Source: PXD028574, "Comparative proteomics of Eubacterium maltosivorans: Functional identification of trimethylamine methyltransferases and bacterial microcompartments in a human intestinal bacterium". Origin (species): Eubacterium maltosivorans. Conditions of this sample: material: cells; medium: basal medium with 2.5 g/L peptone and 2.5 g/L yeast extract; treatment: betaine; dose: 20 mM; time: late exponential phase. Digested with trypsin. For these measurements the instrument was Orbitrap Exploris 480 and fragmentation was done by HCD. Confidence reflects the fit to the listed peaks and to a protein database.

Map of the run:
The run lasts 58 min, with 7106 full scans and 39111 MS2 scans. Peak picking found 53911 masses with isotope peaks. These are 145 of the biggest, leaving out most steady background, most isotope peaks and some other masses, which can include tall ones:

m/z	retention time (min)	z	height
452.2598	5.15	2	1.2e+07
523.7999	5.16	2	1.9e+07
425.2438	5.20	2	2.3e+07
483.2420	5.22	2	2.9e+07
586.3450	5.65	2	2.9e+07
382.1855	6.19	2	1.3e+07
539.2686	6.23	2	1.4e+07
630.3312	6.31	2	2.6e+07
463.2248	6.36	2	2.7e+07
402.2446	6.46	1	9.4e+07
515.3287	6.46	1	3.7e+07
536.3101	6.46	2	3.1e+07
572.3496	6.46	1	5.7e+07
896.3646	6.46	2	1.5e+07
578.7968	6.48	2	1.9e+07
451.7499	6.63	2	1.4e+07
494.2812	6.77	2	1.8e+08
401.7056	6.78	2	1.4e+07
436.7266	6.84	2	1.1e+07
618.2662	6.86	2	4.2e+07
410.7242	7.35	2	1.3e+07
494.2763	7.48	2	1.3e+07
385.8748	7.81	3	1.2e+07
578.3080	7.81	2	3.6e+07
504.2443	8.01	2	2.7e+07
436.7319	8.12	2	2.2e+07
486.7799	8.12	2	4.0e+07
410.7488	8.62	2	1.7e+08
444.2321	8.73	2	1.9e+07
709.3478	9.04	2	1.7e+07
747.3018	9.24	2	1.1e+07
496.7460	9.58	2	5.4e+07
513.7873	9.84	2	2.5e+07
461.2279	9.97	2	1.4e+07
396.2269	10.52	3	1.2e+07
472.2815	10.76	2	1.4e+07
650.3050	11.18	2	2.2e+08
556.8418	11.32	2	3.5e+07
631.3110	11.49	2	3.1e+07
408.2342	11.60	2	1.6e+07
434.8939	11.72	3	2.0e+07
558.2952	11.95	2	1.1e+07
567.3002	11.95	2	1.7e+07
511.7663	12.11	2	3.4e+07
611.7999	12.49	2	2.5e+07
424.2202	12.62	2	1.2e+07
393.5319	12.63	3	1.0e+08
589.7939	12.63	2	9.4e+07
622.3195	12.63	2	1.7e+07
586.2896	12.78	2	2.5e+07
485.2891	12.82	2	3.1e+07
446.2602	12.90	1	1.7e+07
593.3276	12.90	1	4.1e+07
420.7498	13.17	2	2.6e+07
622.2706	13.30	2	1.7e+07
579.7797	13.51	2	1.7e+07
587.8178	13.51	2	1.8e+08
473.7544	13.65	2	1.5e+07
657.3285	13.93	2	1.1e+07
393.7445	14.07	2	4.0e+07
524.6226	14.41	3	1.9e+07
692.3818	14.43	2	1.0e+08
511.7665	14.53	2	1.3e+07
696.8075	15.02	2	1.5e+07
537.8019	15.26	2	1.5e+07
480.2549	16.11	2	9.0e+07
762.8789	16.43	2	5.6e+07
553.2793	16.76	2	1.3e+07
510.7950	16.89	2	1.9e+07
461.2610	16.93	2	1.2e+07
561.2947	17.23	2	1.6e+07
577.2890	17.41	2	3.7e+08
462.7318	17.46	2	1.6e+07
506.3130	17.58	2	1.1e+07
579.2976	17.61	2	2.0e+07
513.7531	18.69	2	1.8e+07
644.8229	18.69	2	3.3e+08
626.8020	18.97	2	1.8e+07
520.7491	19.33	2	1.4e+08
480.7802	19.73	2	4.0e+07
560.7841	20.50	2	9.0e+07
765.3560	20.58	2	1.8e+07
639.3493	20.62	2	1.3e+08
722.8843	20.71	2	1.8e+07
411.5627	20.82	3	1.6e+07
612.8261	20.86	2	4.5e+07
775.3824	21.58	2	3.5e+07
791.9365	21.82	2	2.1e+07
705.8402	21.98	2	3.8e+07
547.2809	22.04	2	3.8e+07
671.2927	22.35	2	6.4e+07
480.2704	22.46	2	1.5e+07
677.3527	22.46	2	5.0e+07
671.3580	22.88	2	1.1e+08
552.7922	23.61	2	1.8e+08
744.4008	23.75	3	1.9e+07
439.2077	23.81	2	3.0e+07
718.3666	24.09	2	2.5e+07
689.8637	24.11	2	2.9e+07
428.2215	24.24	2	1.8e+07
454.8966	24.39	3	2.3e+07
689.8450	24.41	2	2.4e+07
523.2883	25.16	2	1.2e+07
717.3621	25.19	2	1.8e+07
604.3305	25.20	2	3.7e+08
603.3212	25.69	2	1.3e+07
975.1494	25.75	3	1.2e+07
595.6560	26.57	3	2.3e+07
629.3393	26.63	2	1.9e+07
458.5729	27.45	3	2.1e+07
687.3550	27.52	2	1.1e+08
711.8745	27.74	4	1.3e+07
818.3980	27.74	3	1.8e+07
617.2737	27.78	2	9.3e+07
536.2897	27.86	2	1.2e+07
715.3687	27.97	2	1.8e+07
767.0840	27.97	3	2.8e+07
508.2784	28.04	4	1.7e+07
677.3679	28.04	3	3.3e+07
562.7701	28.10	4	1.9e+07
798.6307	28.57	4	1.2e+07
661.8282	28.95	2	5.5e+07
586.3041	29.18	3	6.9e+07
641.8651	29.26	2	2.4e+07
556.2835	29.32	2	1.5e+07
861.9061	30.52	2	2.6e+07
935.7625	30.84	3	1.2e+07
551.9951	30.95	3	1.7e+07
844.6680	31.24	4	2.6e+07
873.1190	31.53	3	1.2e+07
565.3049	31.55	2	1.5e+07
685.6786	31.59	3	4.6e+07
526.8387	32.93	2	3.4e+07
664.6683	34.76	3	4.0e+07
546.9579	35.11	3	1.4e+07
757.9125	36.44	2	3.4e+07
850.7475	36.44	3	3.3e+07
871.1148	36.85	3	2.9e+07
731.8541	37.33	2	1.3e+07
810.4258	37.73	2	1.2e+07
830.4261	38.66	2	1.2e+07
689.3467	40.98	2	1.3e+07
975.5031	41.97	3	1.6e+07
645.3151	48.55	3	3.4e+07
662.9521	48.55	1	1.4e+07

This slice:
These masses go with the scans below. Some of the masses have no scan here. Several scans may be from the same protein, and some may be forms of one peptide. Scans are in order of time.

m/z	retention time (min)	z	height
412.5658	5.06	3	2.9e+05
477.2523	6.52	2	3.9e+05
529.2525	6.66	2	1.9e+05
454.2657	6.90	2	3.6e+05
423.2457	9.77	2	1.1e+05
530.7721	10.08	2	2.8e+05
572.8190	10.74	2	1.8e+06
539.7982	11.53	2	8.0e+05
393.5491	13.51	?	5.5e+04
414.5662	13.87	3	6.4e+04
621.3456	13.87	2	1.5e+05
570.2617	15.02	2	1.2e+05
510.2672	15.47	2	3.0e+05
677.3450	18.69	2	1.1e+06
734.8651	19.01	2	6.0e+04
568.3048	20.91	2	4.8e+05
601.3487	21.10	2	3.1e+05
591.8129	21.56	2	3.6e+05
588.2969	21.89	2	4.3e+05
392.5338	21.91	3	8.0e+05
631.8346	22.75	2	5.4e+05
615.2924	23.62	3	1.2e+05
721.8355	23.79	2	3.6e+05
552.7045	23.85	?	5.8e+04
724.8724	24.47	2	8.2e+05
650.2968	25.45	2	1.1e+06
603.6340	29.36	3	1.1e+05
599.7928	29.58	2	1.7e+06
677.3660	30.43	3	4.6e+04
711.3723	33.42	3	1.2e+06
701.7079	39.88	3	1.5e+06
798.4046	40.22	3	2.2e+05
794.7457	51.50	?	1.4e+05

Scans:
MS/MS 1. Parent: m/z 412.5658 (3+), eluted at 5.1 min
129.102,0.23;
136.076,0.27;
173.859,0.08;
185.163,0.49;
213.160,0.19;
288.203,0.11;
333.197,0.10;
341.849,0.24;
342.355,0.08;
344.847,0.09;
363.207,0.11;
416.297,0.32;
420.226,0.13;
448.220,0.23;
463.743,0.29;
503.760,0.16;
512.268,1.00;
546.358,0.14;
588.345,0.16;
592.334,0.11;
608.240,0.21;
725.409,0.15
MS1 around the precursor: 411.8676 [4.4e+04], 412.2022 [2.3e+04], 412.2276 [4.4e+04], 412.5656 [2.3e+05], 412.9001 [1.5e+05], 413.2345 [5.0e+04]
Best candidate: VLPSNHGDLRK
How sure: very high, 99%
From: Transcriptional regulator (CPZ25_004535, A0A2A5TGD6)
Labelled peaks: y1-H2O = 129.102; a2 = 185.163; b2 = 213.160; y9 3+ = 341.849; y6 2+ = 363.207; y3 = 416.297; y7 2+ = 420.226; y8 2+ = 463.743; y9-NH3 2+ = 503.760; y9 2+ = 512.268; y5 = 588.345; internal-PSNHGD = 608.240; y6 = 725.409

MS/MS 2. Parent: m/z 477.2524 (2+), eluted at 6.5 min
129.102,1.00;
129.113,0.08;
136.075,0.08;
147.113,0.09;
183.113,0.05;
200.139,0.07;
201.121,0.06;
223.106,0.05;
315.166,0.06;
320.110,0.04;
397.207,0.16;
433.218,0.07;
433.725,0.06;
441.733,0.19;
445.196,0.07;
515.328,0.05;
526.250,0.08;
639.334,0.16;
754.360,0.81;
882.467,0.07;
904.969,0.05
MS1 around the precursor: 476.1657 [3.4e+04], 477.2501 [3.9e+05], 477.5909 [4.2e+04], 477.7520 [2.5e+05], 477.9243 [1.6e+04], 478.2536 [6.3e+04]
Best candidate: AKDLESYK
How sure: very high, 99%
From: Transcriptional regulator (CPZ25_004535, A0A2A5TGD6)
Labelled peaks: y1-H2O = 129.102; imm Y = 136.075; y1 = 147.113; b2-NH3 = 183.113; b2 = 200.139; b3 = 315.166; y3 = 397.207; y7-NH3 2+ = 433.218; y7 2+ = 441.733; y4 = 526.250; y5 = 639.334; y6 = 754.360

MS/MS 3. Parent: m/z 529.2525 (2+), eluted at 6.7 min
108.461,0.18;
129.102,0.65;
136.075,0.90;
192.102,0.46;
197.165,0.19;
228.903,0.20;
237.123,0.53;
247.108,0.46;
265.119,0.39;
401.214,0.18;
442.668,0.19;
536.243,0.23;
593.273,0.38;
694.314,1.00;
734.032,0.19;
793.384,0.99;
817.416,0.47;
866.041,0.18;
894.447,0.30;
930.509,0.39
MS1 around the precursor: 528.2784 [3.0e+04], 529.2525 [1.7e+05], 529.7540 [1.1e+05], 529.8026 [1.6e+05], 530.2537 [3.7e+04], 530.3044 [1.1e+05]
Best candidate: YTVTGNTC(pam)K
How sure: moderate, 70%
From: DUF1667 domain-containing protein (CPZ25_007865, A0A4V1GLW9), if the peptide is right
Labelled peaks: y1-H2O = 129.102; imm Y = 136.075; a2 = 237.123; b2-H2O = 247.108; b2 = 265.119; y4 = 536.243; y5 = 593.273; y6 = 694.314; y7 = 793.384; y8 = 894.447

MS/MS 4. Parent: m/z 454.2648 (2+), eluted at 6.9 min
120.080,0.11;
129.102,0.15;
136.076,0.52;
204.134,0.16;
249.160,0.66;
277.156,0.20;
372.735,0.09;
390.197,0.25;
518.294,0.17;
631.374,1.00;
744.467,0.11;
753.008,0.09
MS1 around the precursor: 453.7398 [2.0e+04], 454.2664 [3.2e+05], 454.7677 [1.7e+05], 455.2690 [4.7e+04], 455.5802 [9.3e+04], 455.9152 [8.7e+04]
Best candidate: YILKGEGK
How sure: very high, 99%
From: Enolase (eno, A0A4P9C965)
Labelled peaks: y1-H2O = 129.102; imm Y = 136.076; y2 = 204.134; a2 = 249.160; b2 = 277.156; y7 2+ = 372.735; y4 = 390.197; y5 = 518.294; y6 = 631.374; y7 = 744.467

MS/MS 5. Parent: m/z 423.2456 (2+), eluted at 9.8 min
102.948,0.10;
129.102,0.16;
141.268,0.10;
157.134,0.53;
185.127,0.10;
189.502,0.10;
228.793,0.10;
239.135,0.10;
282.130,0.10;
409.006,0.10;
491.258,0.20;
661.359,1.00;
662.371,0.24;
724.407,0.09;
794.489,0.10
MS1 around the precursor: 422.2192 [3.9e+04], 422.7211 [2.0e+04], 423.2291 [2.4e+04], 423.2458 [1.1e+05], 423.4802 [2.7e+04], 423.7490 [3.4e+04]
Best candidate: AIGLSTQR
How sure: low, 50%
From: Xylulose kinase (CPZ25_001250, A0A4P9C3N7), if the peptide is right
Labelled peaks: a2 = 157.134; b2 = 185.127; y4 = 491.258; y6 = 661.359

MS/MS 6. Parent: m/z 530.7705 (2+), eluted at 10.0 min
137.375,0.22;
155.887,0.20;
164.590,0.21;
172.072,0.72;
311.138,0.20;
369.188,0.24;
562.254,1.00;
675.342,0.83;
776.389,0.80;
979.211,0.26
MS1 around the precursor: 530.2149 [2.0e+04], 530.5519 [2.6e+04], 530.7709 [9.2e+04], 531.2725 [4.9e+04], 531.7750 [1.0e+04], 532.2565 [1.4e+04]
Best candidate: GNLTIGNESR
How sure: high, 90%
From: Trimethylamine methyltransferase (CPZ25_013040, A0A4P9C9K3)
Labelled peaks: b2 = 172.072; y5 = 562.254; y6 = 675.342; y7 = 776.389

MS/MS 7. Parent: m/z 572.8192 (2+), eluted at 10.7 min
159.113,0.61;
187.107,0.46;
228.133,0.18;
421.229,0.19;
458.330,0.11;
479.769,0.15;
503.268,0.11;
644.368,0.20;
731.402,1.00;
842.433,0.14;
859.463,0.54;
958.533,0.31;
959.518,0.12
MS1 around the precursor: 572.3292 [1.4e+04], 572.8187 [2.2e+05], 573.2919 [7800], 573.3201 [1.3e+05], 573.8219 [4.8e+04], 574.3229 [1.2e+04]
Best candidate: SVVQSANAAGIK
How sure: high, 90%
From: fructose-bisphosphate aldolase (CPZ25_019360, A0A4P9CCH4)
Labelled peaks: a2 = 159.113; b2 = 187.107; internal-VQ = 228.133; y9-H2O 2+ = 421.229; y10 2+ = 479.769; y7 = 644.368; y8 = 731.402; y9-NH3 = 842.433; y9 = 859.463; y10 = 958.533

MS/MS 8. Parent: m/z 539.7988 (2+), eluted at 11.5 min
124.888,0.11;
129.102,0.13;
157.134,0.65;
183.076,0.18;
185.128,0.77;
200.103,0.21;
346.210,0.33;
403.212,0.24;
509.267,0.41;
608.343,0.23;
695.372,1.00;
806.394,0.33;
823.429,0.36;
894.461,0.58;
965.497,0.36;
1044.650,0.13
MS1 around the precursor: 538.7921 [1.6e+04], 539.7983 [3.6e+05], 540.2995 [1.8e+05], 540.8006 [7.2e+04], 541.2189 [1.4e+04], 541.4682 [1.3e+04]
Best candidate: LAAQSVYGAAK
How sure: very high, 99%
From: Pyrroline-5-carboxylate reductase (proC, A0A4P9CBT5)
Labelled peaks: y1-H2O = 129.102; a2 = 157.134; b2 = 185.128; internal-AQ = 200.103; y4 = 346.210; y8-H2O 2+ = 403.212; y5 = 509.267; y6 = 608.343; y7 = 695.372; y8-NH3 = 806.394; y8 = 823.429; y9 = 894.461; y10 = 965.497

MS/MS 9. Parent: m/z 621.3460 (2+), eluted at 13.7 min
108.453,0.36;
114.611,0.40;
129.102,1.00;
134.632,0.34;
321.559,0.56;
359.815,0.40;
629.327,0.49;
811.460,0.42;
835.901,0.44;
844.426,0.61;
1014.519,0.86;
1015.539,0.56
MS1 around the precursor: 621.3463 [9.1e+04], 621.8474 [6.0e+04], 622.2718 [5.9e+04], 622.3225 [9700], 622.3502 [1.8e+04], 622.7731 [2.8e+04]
Best candidate: KVGINTPDELR
How sure: high, 90%
From: Competence protein TfoX (CPZ25_019325, A0A4P9CCL5)
Labelled peaks: y5 = 629.327; y7 = 844.426; y9 = 1014.519

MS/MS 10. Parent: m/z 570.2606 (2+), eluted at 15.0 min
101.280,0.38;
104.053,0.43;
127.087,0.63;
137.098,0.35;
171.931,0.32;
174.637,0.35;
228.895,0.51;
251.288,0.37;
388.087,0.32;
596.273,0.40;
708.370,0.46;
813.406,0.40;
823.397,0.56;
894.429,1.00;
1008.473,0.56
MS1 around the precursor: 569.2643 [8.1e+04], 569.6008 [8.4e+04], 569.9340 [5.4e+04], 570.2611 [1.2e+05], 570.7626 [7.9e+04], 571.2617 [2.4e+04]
Best candidate: MNADLQEYR
How sure: very high, 99%
From: Transcriptional repressor (CPZ25_006490, A0A4P9C690)
Labelled peaks: imm M = 104.053; y5 = 708.370; y6 = 823.397; y7 = 894.429; y8 = 1008.473

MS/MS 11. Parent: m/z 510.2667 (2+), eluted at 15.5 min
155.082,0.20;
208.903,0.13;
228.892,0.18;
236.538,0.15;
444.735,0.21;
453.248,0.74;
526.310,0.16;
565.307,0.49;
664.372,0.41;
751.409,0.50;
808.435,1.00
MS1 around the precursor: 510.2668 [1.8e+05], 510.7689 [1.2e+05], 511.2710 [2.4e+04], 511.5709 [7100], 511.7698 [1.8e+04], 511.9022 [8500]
Best candidate: GGPGSVYNLR
How sure: very high, 99%
From: Amidohydrolase (CPZ25_017070, A0A4P9CDF5)
Labelled peaks: internal-GP = 155.082; y8-NH3 2+ = 444.735; y8 2+ = 453.248; y4 = 565.307; y5 = 664.372; y6 = 751.409; y7 = 808.435

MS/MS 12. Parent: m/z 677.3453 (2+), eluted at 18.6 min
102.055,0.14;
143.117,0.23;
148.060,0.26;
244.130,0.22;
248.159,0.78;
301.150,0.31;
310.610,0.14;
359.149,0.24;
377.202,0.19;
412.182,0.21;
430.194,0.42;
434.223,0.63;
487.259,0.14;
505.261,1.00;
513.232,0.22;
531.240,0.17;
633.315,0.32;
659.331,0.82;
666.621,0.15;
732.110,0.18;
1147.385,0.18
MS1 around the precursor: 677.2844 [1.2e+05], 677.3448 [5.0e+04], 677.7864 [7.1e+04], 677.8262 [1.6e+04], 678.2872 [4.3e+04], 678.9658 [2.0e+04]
Best candidate: unknown

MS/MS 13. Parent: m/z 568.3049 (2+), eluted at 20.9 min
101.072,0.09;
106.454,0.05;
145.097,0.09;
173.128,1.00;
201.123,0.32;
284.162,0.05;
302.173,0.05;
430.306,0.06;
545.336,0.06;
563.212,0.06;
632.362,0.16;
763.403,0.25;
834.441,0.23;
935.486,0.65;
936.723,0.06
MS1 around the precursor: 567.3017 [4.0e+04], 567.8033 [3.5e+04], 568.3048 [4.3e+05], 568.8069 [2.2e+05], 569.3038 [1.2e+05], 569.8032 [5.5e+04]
Best candidate: TVTAMSDGILK
How sure: very high, 99%
From: GTP cyclohydrolase 1 (folE, A0A4P9C6U5)
Labelled peaks: a2 = 173.128; b2 = 201.123; b3-H2O = 284.162; b3 = 302.173; y4 = 430.306; y5 = 545.336; y6 = 632.362; y7 = 763.403; y8 = 834.441; y9 = 935.486

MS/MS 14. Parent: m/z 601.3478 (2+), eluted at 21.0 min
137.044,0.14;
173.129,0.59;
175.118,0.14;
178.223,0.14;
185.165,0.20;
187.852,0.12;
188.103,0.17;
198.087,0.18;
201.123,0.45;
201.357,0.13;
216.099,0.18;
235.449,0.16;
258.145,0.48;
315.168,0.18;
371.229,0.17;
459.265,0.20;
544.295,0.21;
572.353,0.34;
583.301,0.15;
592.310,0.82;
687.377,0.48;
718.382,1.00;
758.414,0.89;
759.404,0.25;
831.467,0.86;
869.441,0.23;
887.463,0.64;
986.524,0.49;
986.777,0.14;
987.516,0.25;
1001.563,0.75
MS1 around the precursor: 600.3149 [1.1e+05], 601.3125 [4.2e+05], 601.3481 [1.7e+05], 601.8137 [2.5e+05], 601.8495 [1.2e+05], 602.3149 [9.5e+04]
Best candidate: TVGIIGTGAIGSR
How sure: high, 90%
From: Hydroxyacid dehydrogenase (CPZ25_012655, A0A4P9CBC8)
Labelled peaks: a2 = 173.129; y1 = 175.118; internal-GTG-H2O = 198.087; b2 = 201.123; internal-GTG = 216.099; b3 = 258.145; b4 = 371.229; y8 = 718.382; y9 = 831.467; y11 = 1001.563

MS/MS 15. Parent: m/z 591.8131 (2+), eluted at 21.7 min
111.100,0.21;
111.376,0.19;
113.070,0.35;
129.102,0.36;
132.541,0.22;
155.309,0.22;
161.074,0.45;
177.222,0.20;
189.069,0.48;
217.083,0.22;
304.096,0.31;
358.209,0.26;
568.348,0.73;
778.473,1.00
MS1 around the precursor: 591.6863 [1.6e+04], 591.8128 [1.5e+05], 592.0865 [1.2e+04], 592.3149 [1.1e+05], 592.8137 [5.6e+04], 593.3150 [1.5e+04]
Best candidate: GMDTPLPINPK
How sure: very high, 99%
From: DUF4445 domain-containing protein (CPZ25_011955, A0A4P9C8Y1)
Labelled peaks: y1-H2O = 129.102; a2 = 161.074; b2 = 189.069; internal-DT = 217.083; b3 = 304.096; y3 = 358.209; y5 = 568.348; y7 = 778.473

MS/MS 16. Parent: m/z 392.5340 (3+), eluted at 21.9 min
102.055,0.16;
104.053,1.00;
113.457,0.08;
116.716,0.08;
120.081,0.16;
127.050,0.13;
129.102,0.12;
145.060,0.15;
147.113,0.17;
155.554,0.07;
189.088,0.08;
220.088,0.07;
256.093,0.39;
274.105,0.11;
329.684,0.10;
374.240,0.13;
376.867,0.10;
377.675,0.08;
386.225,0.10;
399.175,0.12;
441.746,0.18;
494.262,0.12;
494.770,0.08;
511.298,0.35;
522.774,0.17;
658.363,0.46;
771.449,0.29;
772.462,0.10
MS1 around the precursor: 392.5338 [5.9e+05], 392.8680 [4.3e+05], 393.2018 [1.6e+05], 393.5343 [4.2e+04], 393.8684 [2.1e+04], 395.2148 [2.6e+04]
Best candidate: MGSEIFHNLK
How sure: very high, 99%
From: Enolase (eno, A0A4P9C965)
Labelled peaks: imm E = 102.055; imm M = 104.053; imm F = 120.081; internal-GS-H2O = 127.050; y1-H2O = 129.102; internal-GS = 145.060; y1 = 147.113; y5 2+ = 329.684; y3 = 374.240; y6 2+ = 386.225; internal-FHN = 399.175; y7-H2O 2+ = 441.746; y8 2+ = 494.262; y4 = 511.298; y9 2+ = 522.774; y5 = 658.363; y6 = 771.449

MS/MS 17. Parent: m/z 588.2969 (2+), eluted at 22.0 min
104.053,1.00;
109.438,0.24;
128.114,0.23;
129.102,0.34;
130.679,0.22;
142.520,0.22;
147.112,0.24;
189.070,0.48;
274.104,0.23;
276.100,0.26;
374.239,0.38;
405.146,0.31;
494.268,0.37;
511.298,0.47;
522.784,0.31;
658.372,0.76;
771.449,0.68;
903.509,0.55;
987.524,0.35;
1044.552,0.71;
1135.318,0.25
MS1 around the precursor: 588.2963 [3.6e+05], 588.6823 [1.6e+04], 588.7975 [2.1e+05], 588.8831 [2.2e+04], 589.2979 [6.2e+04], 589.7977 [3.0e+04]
Same neutral mass as scan 16, at another charge and at about the same time. Shared peaks include scan 16's y1, y3, y4, y5, y6, y8 2+ and y9 2+.
Best candidate: MGSEIFHNLK
How sure: very high, 99%
From: Enolase (eno, A0A4P9C965)
Labelled peaks: imm M = 104.053; y1-H2O = 129.102; y1 = 147.112; b2 = 189.070; internal-GSE = 274.104; b3 = 276.100; y3 = 374.239; b4 = 405.146; y8 2+ = 494.268; y4 = 511.298; y9 2+ = 522.784; y5 = 658.372; y6 = 771.449; y8 = 987.524; y9 = 1044.552

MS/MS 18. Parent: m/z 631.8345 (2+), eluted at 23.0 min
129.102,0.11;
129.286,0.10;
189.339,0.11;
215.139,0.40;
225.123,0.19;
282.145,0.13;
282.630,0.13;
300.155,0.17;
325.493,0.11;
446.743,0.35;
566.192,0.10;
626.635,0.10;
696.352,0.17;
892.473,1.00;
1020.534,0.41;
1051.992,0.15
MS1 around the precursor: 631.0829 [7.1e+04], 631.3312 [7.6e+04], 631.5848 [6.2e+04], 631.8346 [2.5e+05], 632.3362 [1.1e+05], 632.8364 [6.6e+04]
Best candidate: ELGAPVTDYGLK
How sure: high, 90%
From: Transcriptional regulator (CPZ25_004535, A0A2A5TGD6)
Labelled peaks: y1-H2O = 129.102; a2 = 215.139; b2-H2O = 225.123; b3-H2O = 282.145; b3 = 300.155; y8 2+ = 446.743; y6 = 696.352; y8 = 892.473; y10 = 1020.534

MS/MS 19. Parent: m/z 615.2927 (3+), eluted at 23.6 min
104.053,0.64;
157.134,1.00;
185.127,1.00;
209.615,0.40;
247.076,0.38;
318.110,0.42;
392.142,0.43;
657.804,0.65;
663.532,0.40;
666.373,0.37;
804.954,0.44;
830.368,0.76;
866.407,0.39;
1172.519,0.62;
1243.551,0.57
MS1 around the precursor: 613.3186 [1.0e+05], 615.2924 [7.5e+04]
Best candidate: LAMDVAASEMYNKESGK
How sure: high, 90%
From: Enolase (eno, A0A4P9C965)
Labelled peaks: imm M = 104.053; a2 = 157.134; b2 = 185.127; internal-AMD = 318.110; y12 2+ = 657.804; y15 2+ = 830.368; y10 = 1172.519; y11 = 1243.551

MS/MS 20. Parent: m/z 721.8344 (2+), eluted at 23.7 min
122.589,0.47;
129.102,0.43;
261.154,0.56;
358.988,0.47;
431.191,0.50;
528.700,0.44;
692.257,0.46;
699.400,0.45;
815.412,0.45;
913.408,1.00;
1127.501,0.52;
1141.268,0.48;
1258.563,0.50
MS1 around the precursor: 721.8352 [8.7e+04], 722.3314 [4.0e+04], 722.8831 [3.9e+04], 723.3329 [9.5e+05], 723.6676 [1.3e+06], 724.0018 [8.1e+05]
Best candidate: LAMDVAASEMYNK
How sure: high, 90%
From: Enolase (eno, A0A4P9C965)
Labelled peaks: y1-H2O = 129.102; y2 = 261.154; b4 = 431.191; y8 = 913.408; y10 = 1127.501; y11 = 1258.563

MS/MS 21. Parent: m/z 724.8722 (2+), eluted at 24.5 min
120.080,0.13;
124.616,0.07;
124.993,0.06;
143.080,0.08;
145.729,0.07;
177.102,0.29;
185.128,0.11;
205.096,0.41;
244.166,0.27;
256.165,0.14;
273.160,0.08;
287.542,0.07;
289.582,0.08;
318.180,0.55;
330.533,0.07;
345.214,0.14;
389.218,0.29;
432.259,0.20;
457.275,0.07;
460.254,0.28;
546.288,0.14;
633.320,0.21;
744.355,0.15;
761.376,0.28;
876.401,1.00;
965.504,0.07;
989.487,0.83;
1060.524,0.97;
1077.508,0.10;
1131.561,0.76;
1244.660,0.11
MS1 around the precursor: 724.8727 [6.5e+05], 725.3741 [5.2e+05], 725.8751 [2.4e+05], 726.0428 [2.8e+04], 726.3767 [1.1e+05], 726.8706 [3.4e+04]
Best candidate: GFIAALDQSGGSTPK
How sure: very high, 99%
From: fructose-bisphosphate aldolase (CPZ25_019360, A0A4P9CCH4)
Labelled peaks: imm F = 120.080; internal-AA = 143.080; a2 = 177.102; internal-IA = 185.128; b2 = 205.096; y2 = 244.166; internal-IAA = 256.165; b3 = 318.180; y3 = 345.214; b4 = 389.218; a5 = 432.259; b5 = 460.254; y6 = 546.288; y7 = 633.320; y8-NH3 = 744.355; y8 = 761.376; y9 = 876.401; y10 = 989.487; y11 = 1060.524; y12 = 1131.561

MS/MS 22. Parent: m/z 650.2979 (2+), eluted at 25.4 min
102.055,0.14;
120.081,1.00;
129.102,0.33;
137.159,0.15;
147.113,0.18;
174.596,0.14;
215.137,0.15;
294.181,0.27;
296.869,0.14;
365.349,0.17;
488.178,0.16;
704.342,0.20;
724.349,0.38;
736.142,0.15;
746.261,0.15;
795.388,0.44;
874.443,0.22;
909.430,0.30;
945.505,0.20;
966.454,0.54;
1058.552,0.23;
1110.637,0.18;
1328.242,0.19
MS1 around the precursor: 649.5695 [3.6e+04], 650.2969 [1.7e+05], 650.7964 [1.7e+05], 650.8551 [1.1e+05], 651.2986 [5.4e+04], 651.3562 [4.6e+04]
Best candidate: EGFGNADDSIFK
How sure: very high, 99%
From: Prephenate dehydrogenase (CPZ25_013970, A0A4P9CC05)
Labelled peaks: a1 = 102.055; imm F = 120.081; y1-H2O = 129.102; y1 = 147.113; y2 = 294.181; b5-NH3 = 488.178; y6 = 724.349; y7 = 795.388; y8 = 909.430; y9 = 966.454

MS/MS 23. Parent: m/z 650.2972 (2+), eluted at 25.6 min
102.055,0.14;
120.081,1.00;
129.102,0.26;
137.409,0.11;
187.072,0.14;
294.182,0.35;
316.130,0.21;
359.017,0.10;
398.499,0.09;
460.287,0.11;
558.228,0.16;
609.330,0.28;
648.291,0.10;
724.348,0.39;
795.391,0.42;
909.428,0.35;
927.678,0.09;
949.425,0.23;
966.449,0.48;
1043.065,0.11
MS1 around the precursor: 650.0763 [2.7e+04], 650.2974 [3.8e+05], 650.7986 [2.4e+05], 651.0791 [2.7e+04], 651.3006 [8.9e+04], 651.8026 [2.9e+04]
The same precursor as scan 22 and at about the same time. Recurring here: that scan's y2, y6, y7, y8 and y9.
Best candidate: EGFGNADDSIFK
How sure: very high, 99%
From: Prephenate dehydrogenase (CPZ25_013970, A0A4P9CC05)
Labelled peaks: a1 = 102.055; imm F = 120.081; y1-H2O = 129.102; b2 = 187.072; y2 = 294.182; b3-H2O = 316.130; b6-H2O = 558.228; y5 = 609.330; y6 = 724.348; y7 = 795.391; y8 = 909.428; y9-NH3 = 949.425; y9 = 966.449

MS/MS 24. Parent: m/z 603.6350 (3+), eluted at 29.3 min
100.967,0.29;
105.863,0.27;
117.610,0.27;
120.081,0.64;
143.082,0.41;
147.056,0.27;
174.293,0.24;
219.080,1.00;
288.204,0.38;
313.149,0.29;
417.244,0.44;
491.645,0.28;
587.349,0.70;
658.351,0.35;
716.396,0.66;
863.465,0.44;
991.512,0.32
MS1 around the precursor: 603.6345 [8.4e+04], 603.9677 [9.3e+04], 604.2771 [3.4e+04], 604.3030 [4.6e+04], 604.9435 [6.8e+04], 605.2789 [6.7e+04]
Best candidate: SMVPSGASTGAFEAVELR
How sure: high, 90%
From: Enolase (eno, A0A4P9C965)
Labelled peaks: imm F = 120.081; b2 = 219.080; y2 = 288.204; internal-PSGA = 313.149; y3 = 417.244; y5 = 587.349; y6 = 716.396; y7 = 863.465; y9 = 991.512

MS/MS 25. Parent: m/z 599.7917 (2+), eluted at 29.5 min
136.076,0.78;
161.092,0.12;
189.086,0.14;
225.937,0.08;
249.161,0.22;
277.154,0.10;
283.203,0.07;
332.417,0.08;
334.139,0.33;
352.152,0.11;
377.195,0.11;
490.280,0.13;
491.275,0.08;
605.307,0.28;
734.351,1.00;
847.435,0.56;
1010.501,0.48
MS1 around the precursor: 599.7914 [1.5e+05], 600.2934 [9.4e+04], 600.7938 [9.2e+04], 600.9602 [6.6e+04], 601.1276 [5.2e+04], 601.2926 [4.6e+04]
Best candidate: STYIEDIMAR
How sure: very high, 99%
From: Enolase (eno, A0A4P9C965)
Labelled peaks: imm Y = 136.076; a2 = 161.092; b2 = 189.086; internal-YI-CO = 249.161; internal-YI = 277.154; b3-H2O = 334.139; b3 = 352.152; y3 = 377.195; y4 = 490.280; y5 = 605.307; y6 = 734.351; y7 = 847.435; y8 = 1010.501

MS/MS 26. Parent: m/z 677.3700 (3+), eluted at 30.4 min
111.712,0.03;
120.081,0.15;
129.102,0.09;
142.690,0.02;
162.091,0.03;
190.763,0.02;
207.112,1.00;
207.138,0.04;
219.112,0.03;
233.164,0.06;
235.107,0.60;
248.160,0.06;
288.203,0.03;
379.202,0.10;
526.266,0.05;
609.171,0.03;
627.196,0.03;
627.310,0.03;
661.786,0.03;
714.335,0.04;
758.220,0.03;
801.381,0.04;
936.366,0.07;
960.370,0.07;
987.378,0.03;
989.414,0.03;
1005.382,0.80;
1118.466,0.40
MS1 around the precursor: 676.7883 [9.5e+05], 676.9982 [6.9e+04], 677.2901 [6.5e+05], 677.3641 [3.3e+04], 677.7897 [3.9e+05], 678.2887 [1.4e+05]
Best candidate: none found

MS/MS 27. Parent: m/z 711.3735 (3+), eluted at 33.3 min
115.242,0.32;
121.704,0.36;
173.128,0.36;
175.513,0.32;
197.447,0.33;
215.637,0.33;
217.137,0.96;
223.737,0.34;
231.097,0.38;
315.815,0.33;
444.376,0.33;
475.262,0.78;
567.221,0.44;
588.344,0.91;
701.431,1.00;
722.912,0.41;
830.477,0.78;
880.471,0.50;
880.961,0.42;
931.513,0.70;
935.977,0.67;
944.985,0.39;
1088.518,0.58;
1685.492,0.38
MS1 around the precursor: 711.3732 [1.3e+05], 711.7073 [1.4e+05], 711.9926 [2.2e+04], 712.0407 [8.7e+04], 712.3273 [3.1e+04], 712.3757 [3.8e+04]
Best candidate: KMIQAEDSQGLTEILSNVR
How sure: high, 90%
From: Prephenate dehydrogenase (CPZ25_013970, A0A4P9CC05)
Labelled peaks: y4 = 475.262; y5 = 588.344; y6 = 701.431; y7 = 830.477; y8 = 931.513; b10 = 1088.518

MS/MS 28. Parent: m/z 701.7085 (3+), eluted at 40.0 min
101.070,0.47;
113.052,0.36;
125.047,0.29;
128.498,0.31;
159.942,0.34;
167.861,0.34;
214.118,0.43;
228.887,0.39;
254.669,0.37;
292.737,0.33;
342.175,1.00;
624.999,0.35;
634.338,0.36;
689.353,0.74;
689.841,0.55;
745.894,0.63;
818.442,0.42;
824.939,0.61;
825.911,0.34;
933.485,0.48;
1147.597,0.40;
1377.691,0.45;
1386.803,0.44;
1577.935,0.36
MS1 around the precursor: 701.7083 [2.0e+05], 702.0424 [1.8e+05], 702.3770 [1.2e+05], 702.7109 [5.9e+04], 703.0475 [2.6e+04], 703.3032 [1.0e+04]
Best candidate: VNQIGTLTETLDAIEMAKR
How sure: very high, 99%
From: Enolase (eno, A0A4P9C965)
Labelled peaks: imm Q = 101.070; b2 = 214.118; b3 = 342.175; y5 = 634.338; y12 2+ = 689.353; y13 2+ = 745.894; y7 = 818.442; y15 2+ = 824.939; y8 = 933.485; y10 = 1147.597; y12 = 1377.691

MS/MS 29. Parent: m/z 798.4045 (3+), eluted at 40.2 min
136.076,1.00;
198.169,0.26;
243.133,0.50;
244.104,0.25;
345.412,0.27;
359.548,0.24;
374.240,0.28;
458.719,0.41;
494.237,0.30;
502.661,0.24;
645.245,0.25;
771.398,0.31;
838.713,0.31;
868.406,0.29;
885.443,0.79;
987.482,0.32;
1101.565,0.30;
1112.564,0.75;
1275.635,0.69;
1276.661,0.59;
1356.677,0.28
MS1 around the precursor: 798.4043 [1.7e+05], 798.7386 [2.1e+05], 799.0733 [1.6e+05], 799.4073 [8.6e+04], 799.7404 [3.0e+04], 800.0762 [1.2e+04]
Best candidate: IEEYLGQTAIYGGINSFYNLK
How sure: high, 90%
From: Enolase (eno, A0A4P9C965)
Labelled peaks: imm Y = 136.076; b2 = 243.133; y3 = 374.240; y6 = 771.398; y7-NH3 = 868.406; y7 = 885.443; b9-H2O = 987.482; y10 = 1112.564; y11 = 1275.635

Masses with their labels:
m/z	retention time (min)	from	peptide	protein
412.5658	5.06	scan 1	VLPSNHGDLRK	Transcriptional regulator (A0A2A5TGD6)
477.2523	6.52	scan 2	AKDLESYK	Transcriptional regulator (A0A2A5TGD6)
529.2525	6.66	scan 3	YTVTGNTC(pam)K (uncertain)	DUF1667 domain-containing protein (A0A4V1GLW9), if the peptide is right
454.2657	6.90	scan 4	YILKGEGK	eno
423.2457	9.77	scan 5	AIGLSTQR (uncertain)	Xylulose kinase (A0A4P9C3N7), if the peptide is right
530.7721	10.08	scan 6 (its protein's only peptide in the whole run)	GNLTIGNESR	Trimethylamine methyltransferase (A0A4P9C9K3) (rests on one peptide)
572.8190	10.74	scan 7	SVVQSANAAGIK	fructose-bisphosphate aldolase (A0A4P9CCH4)
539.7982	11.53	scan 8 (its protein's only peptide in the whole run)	LAAQSVYGAAK	proC (rests on one peptide)
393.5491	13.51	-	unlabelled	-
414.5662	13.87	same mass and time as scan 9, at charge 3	KVGINTPDELR	Competence protein TfoX (A0A4P9CCL5)
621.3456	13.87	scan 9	KVGINTPDELR	Competence protein TfoX (A0A4P9CCL5)
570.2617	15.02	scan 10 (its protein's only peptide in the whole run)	MNADLQEYR	Transcriptional repressor (A0A4P9C690) (rests on one peptide)
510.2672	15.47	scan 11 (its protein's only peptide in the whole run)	GGPGSVYNLR	Amidohydrolase (A0A4P9CDF5) (rests on one peptide)
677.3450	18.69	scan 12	unlabelled	-
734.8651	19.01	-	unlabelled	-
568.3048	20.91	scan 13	TVTAMSDGILK	folE
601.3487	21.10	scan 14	TVGIIGTGAIGSR	Hydroxyacid dehydrogenase (A0A4P9CBC8)
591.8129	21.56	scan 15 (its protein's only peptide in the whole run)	GMDTPLPINPK	DUF4445 domain-containing protein (A0A4P9C8Y1) (rests on one peptide)
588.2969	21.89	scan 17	MGSEIFHNLK	eno
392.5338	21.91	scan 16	MGSEIFHNLK	eno
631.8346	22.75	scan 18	ELGAPVTDYGLK	Transcriptional regulator (A0A2A5TGD6)
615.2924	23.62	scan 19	LAMDVAASEMYNKESGK	eno
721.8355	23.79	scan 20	LAMDVAASEMYNK	eno
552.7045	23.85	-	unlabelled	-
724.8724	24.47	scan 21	GFIAALDQSGGSTPK	fructose-bisphosphate aldolase (A0A4P9CCH4)
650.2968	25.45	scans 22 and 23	EGFGNADDSIFK	Prephenate dehydrogenase (A0A4P9CC05)
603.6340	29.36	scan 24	SMVPSGASTGAFEAVELR	eno
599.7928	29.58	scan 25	STYIEDIMAR	eno
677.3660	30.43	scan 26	unlabelled	-
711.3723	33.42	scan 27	KMIQAEDSQGLTEILSNVR	Prephenate dehydrogenase (A0A4P9CC05)
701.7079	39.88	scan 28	VNQIGTLTETLDAIEMAKR	eno
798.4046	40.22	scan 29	IEEYLGQTAIYGGINSFYNLK	eno
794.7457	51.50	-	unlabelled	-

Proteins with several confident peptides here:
- Scans 1, 2 and 18: 3 peptides of Transcriptional regulator (CPZ25_004535, A0A2A5TGD6). These scans cover residues 2-9, 49-60 and 154-164 of its 215 residues.
- Scans 4, 16, 17, 19, 20, 24, 25, 28 and 29: 8 peptides of Enolase (eno, A0A4P9C965). These scans cover residues 2-11, 36-53, 181-190, 239-263, 340-358 and 409-429 of its 431 residues.
- Scans 7 and 21: 2 peptides of fructose-bisphosphate aldolase (CPZ25_019360, A0A4P9CCH4). These scans cover residues 14-28 and 142-153 of its 295 residues.
- Scans 22, 23 and 27: 2 peptides of Prephenate dehydrogenase (CPZ25_013970, A0A4P9CC05). These scans cover residues 134-145 and 261-279 of its 300 residues.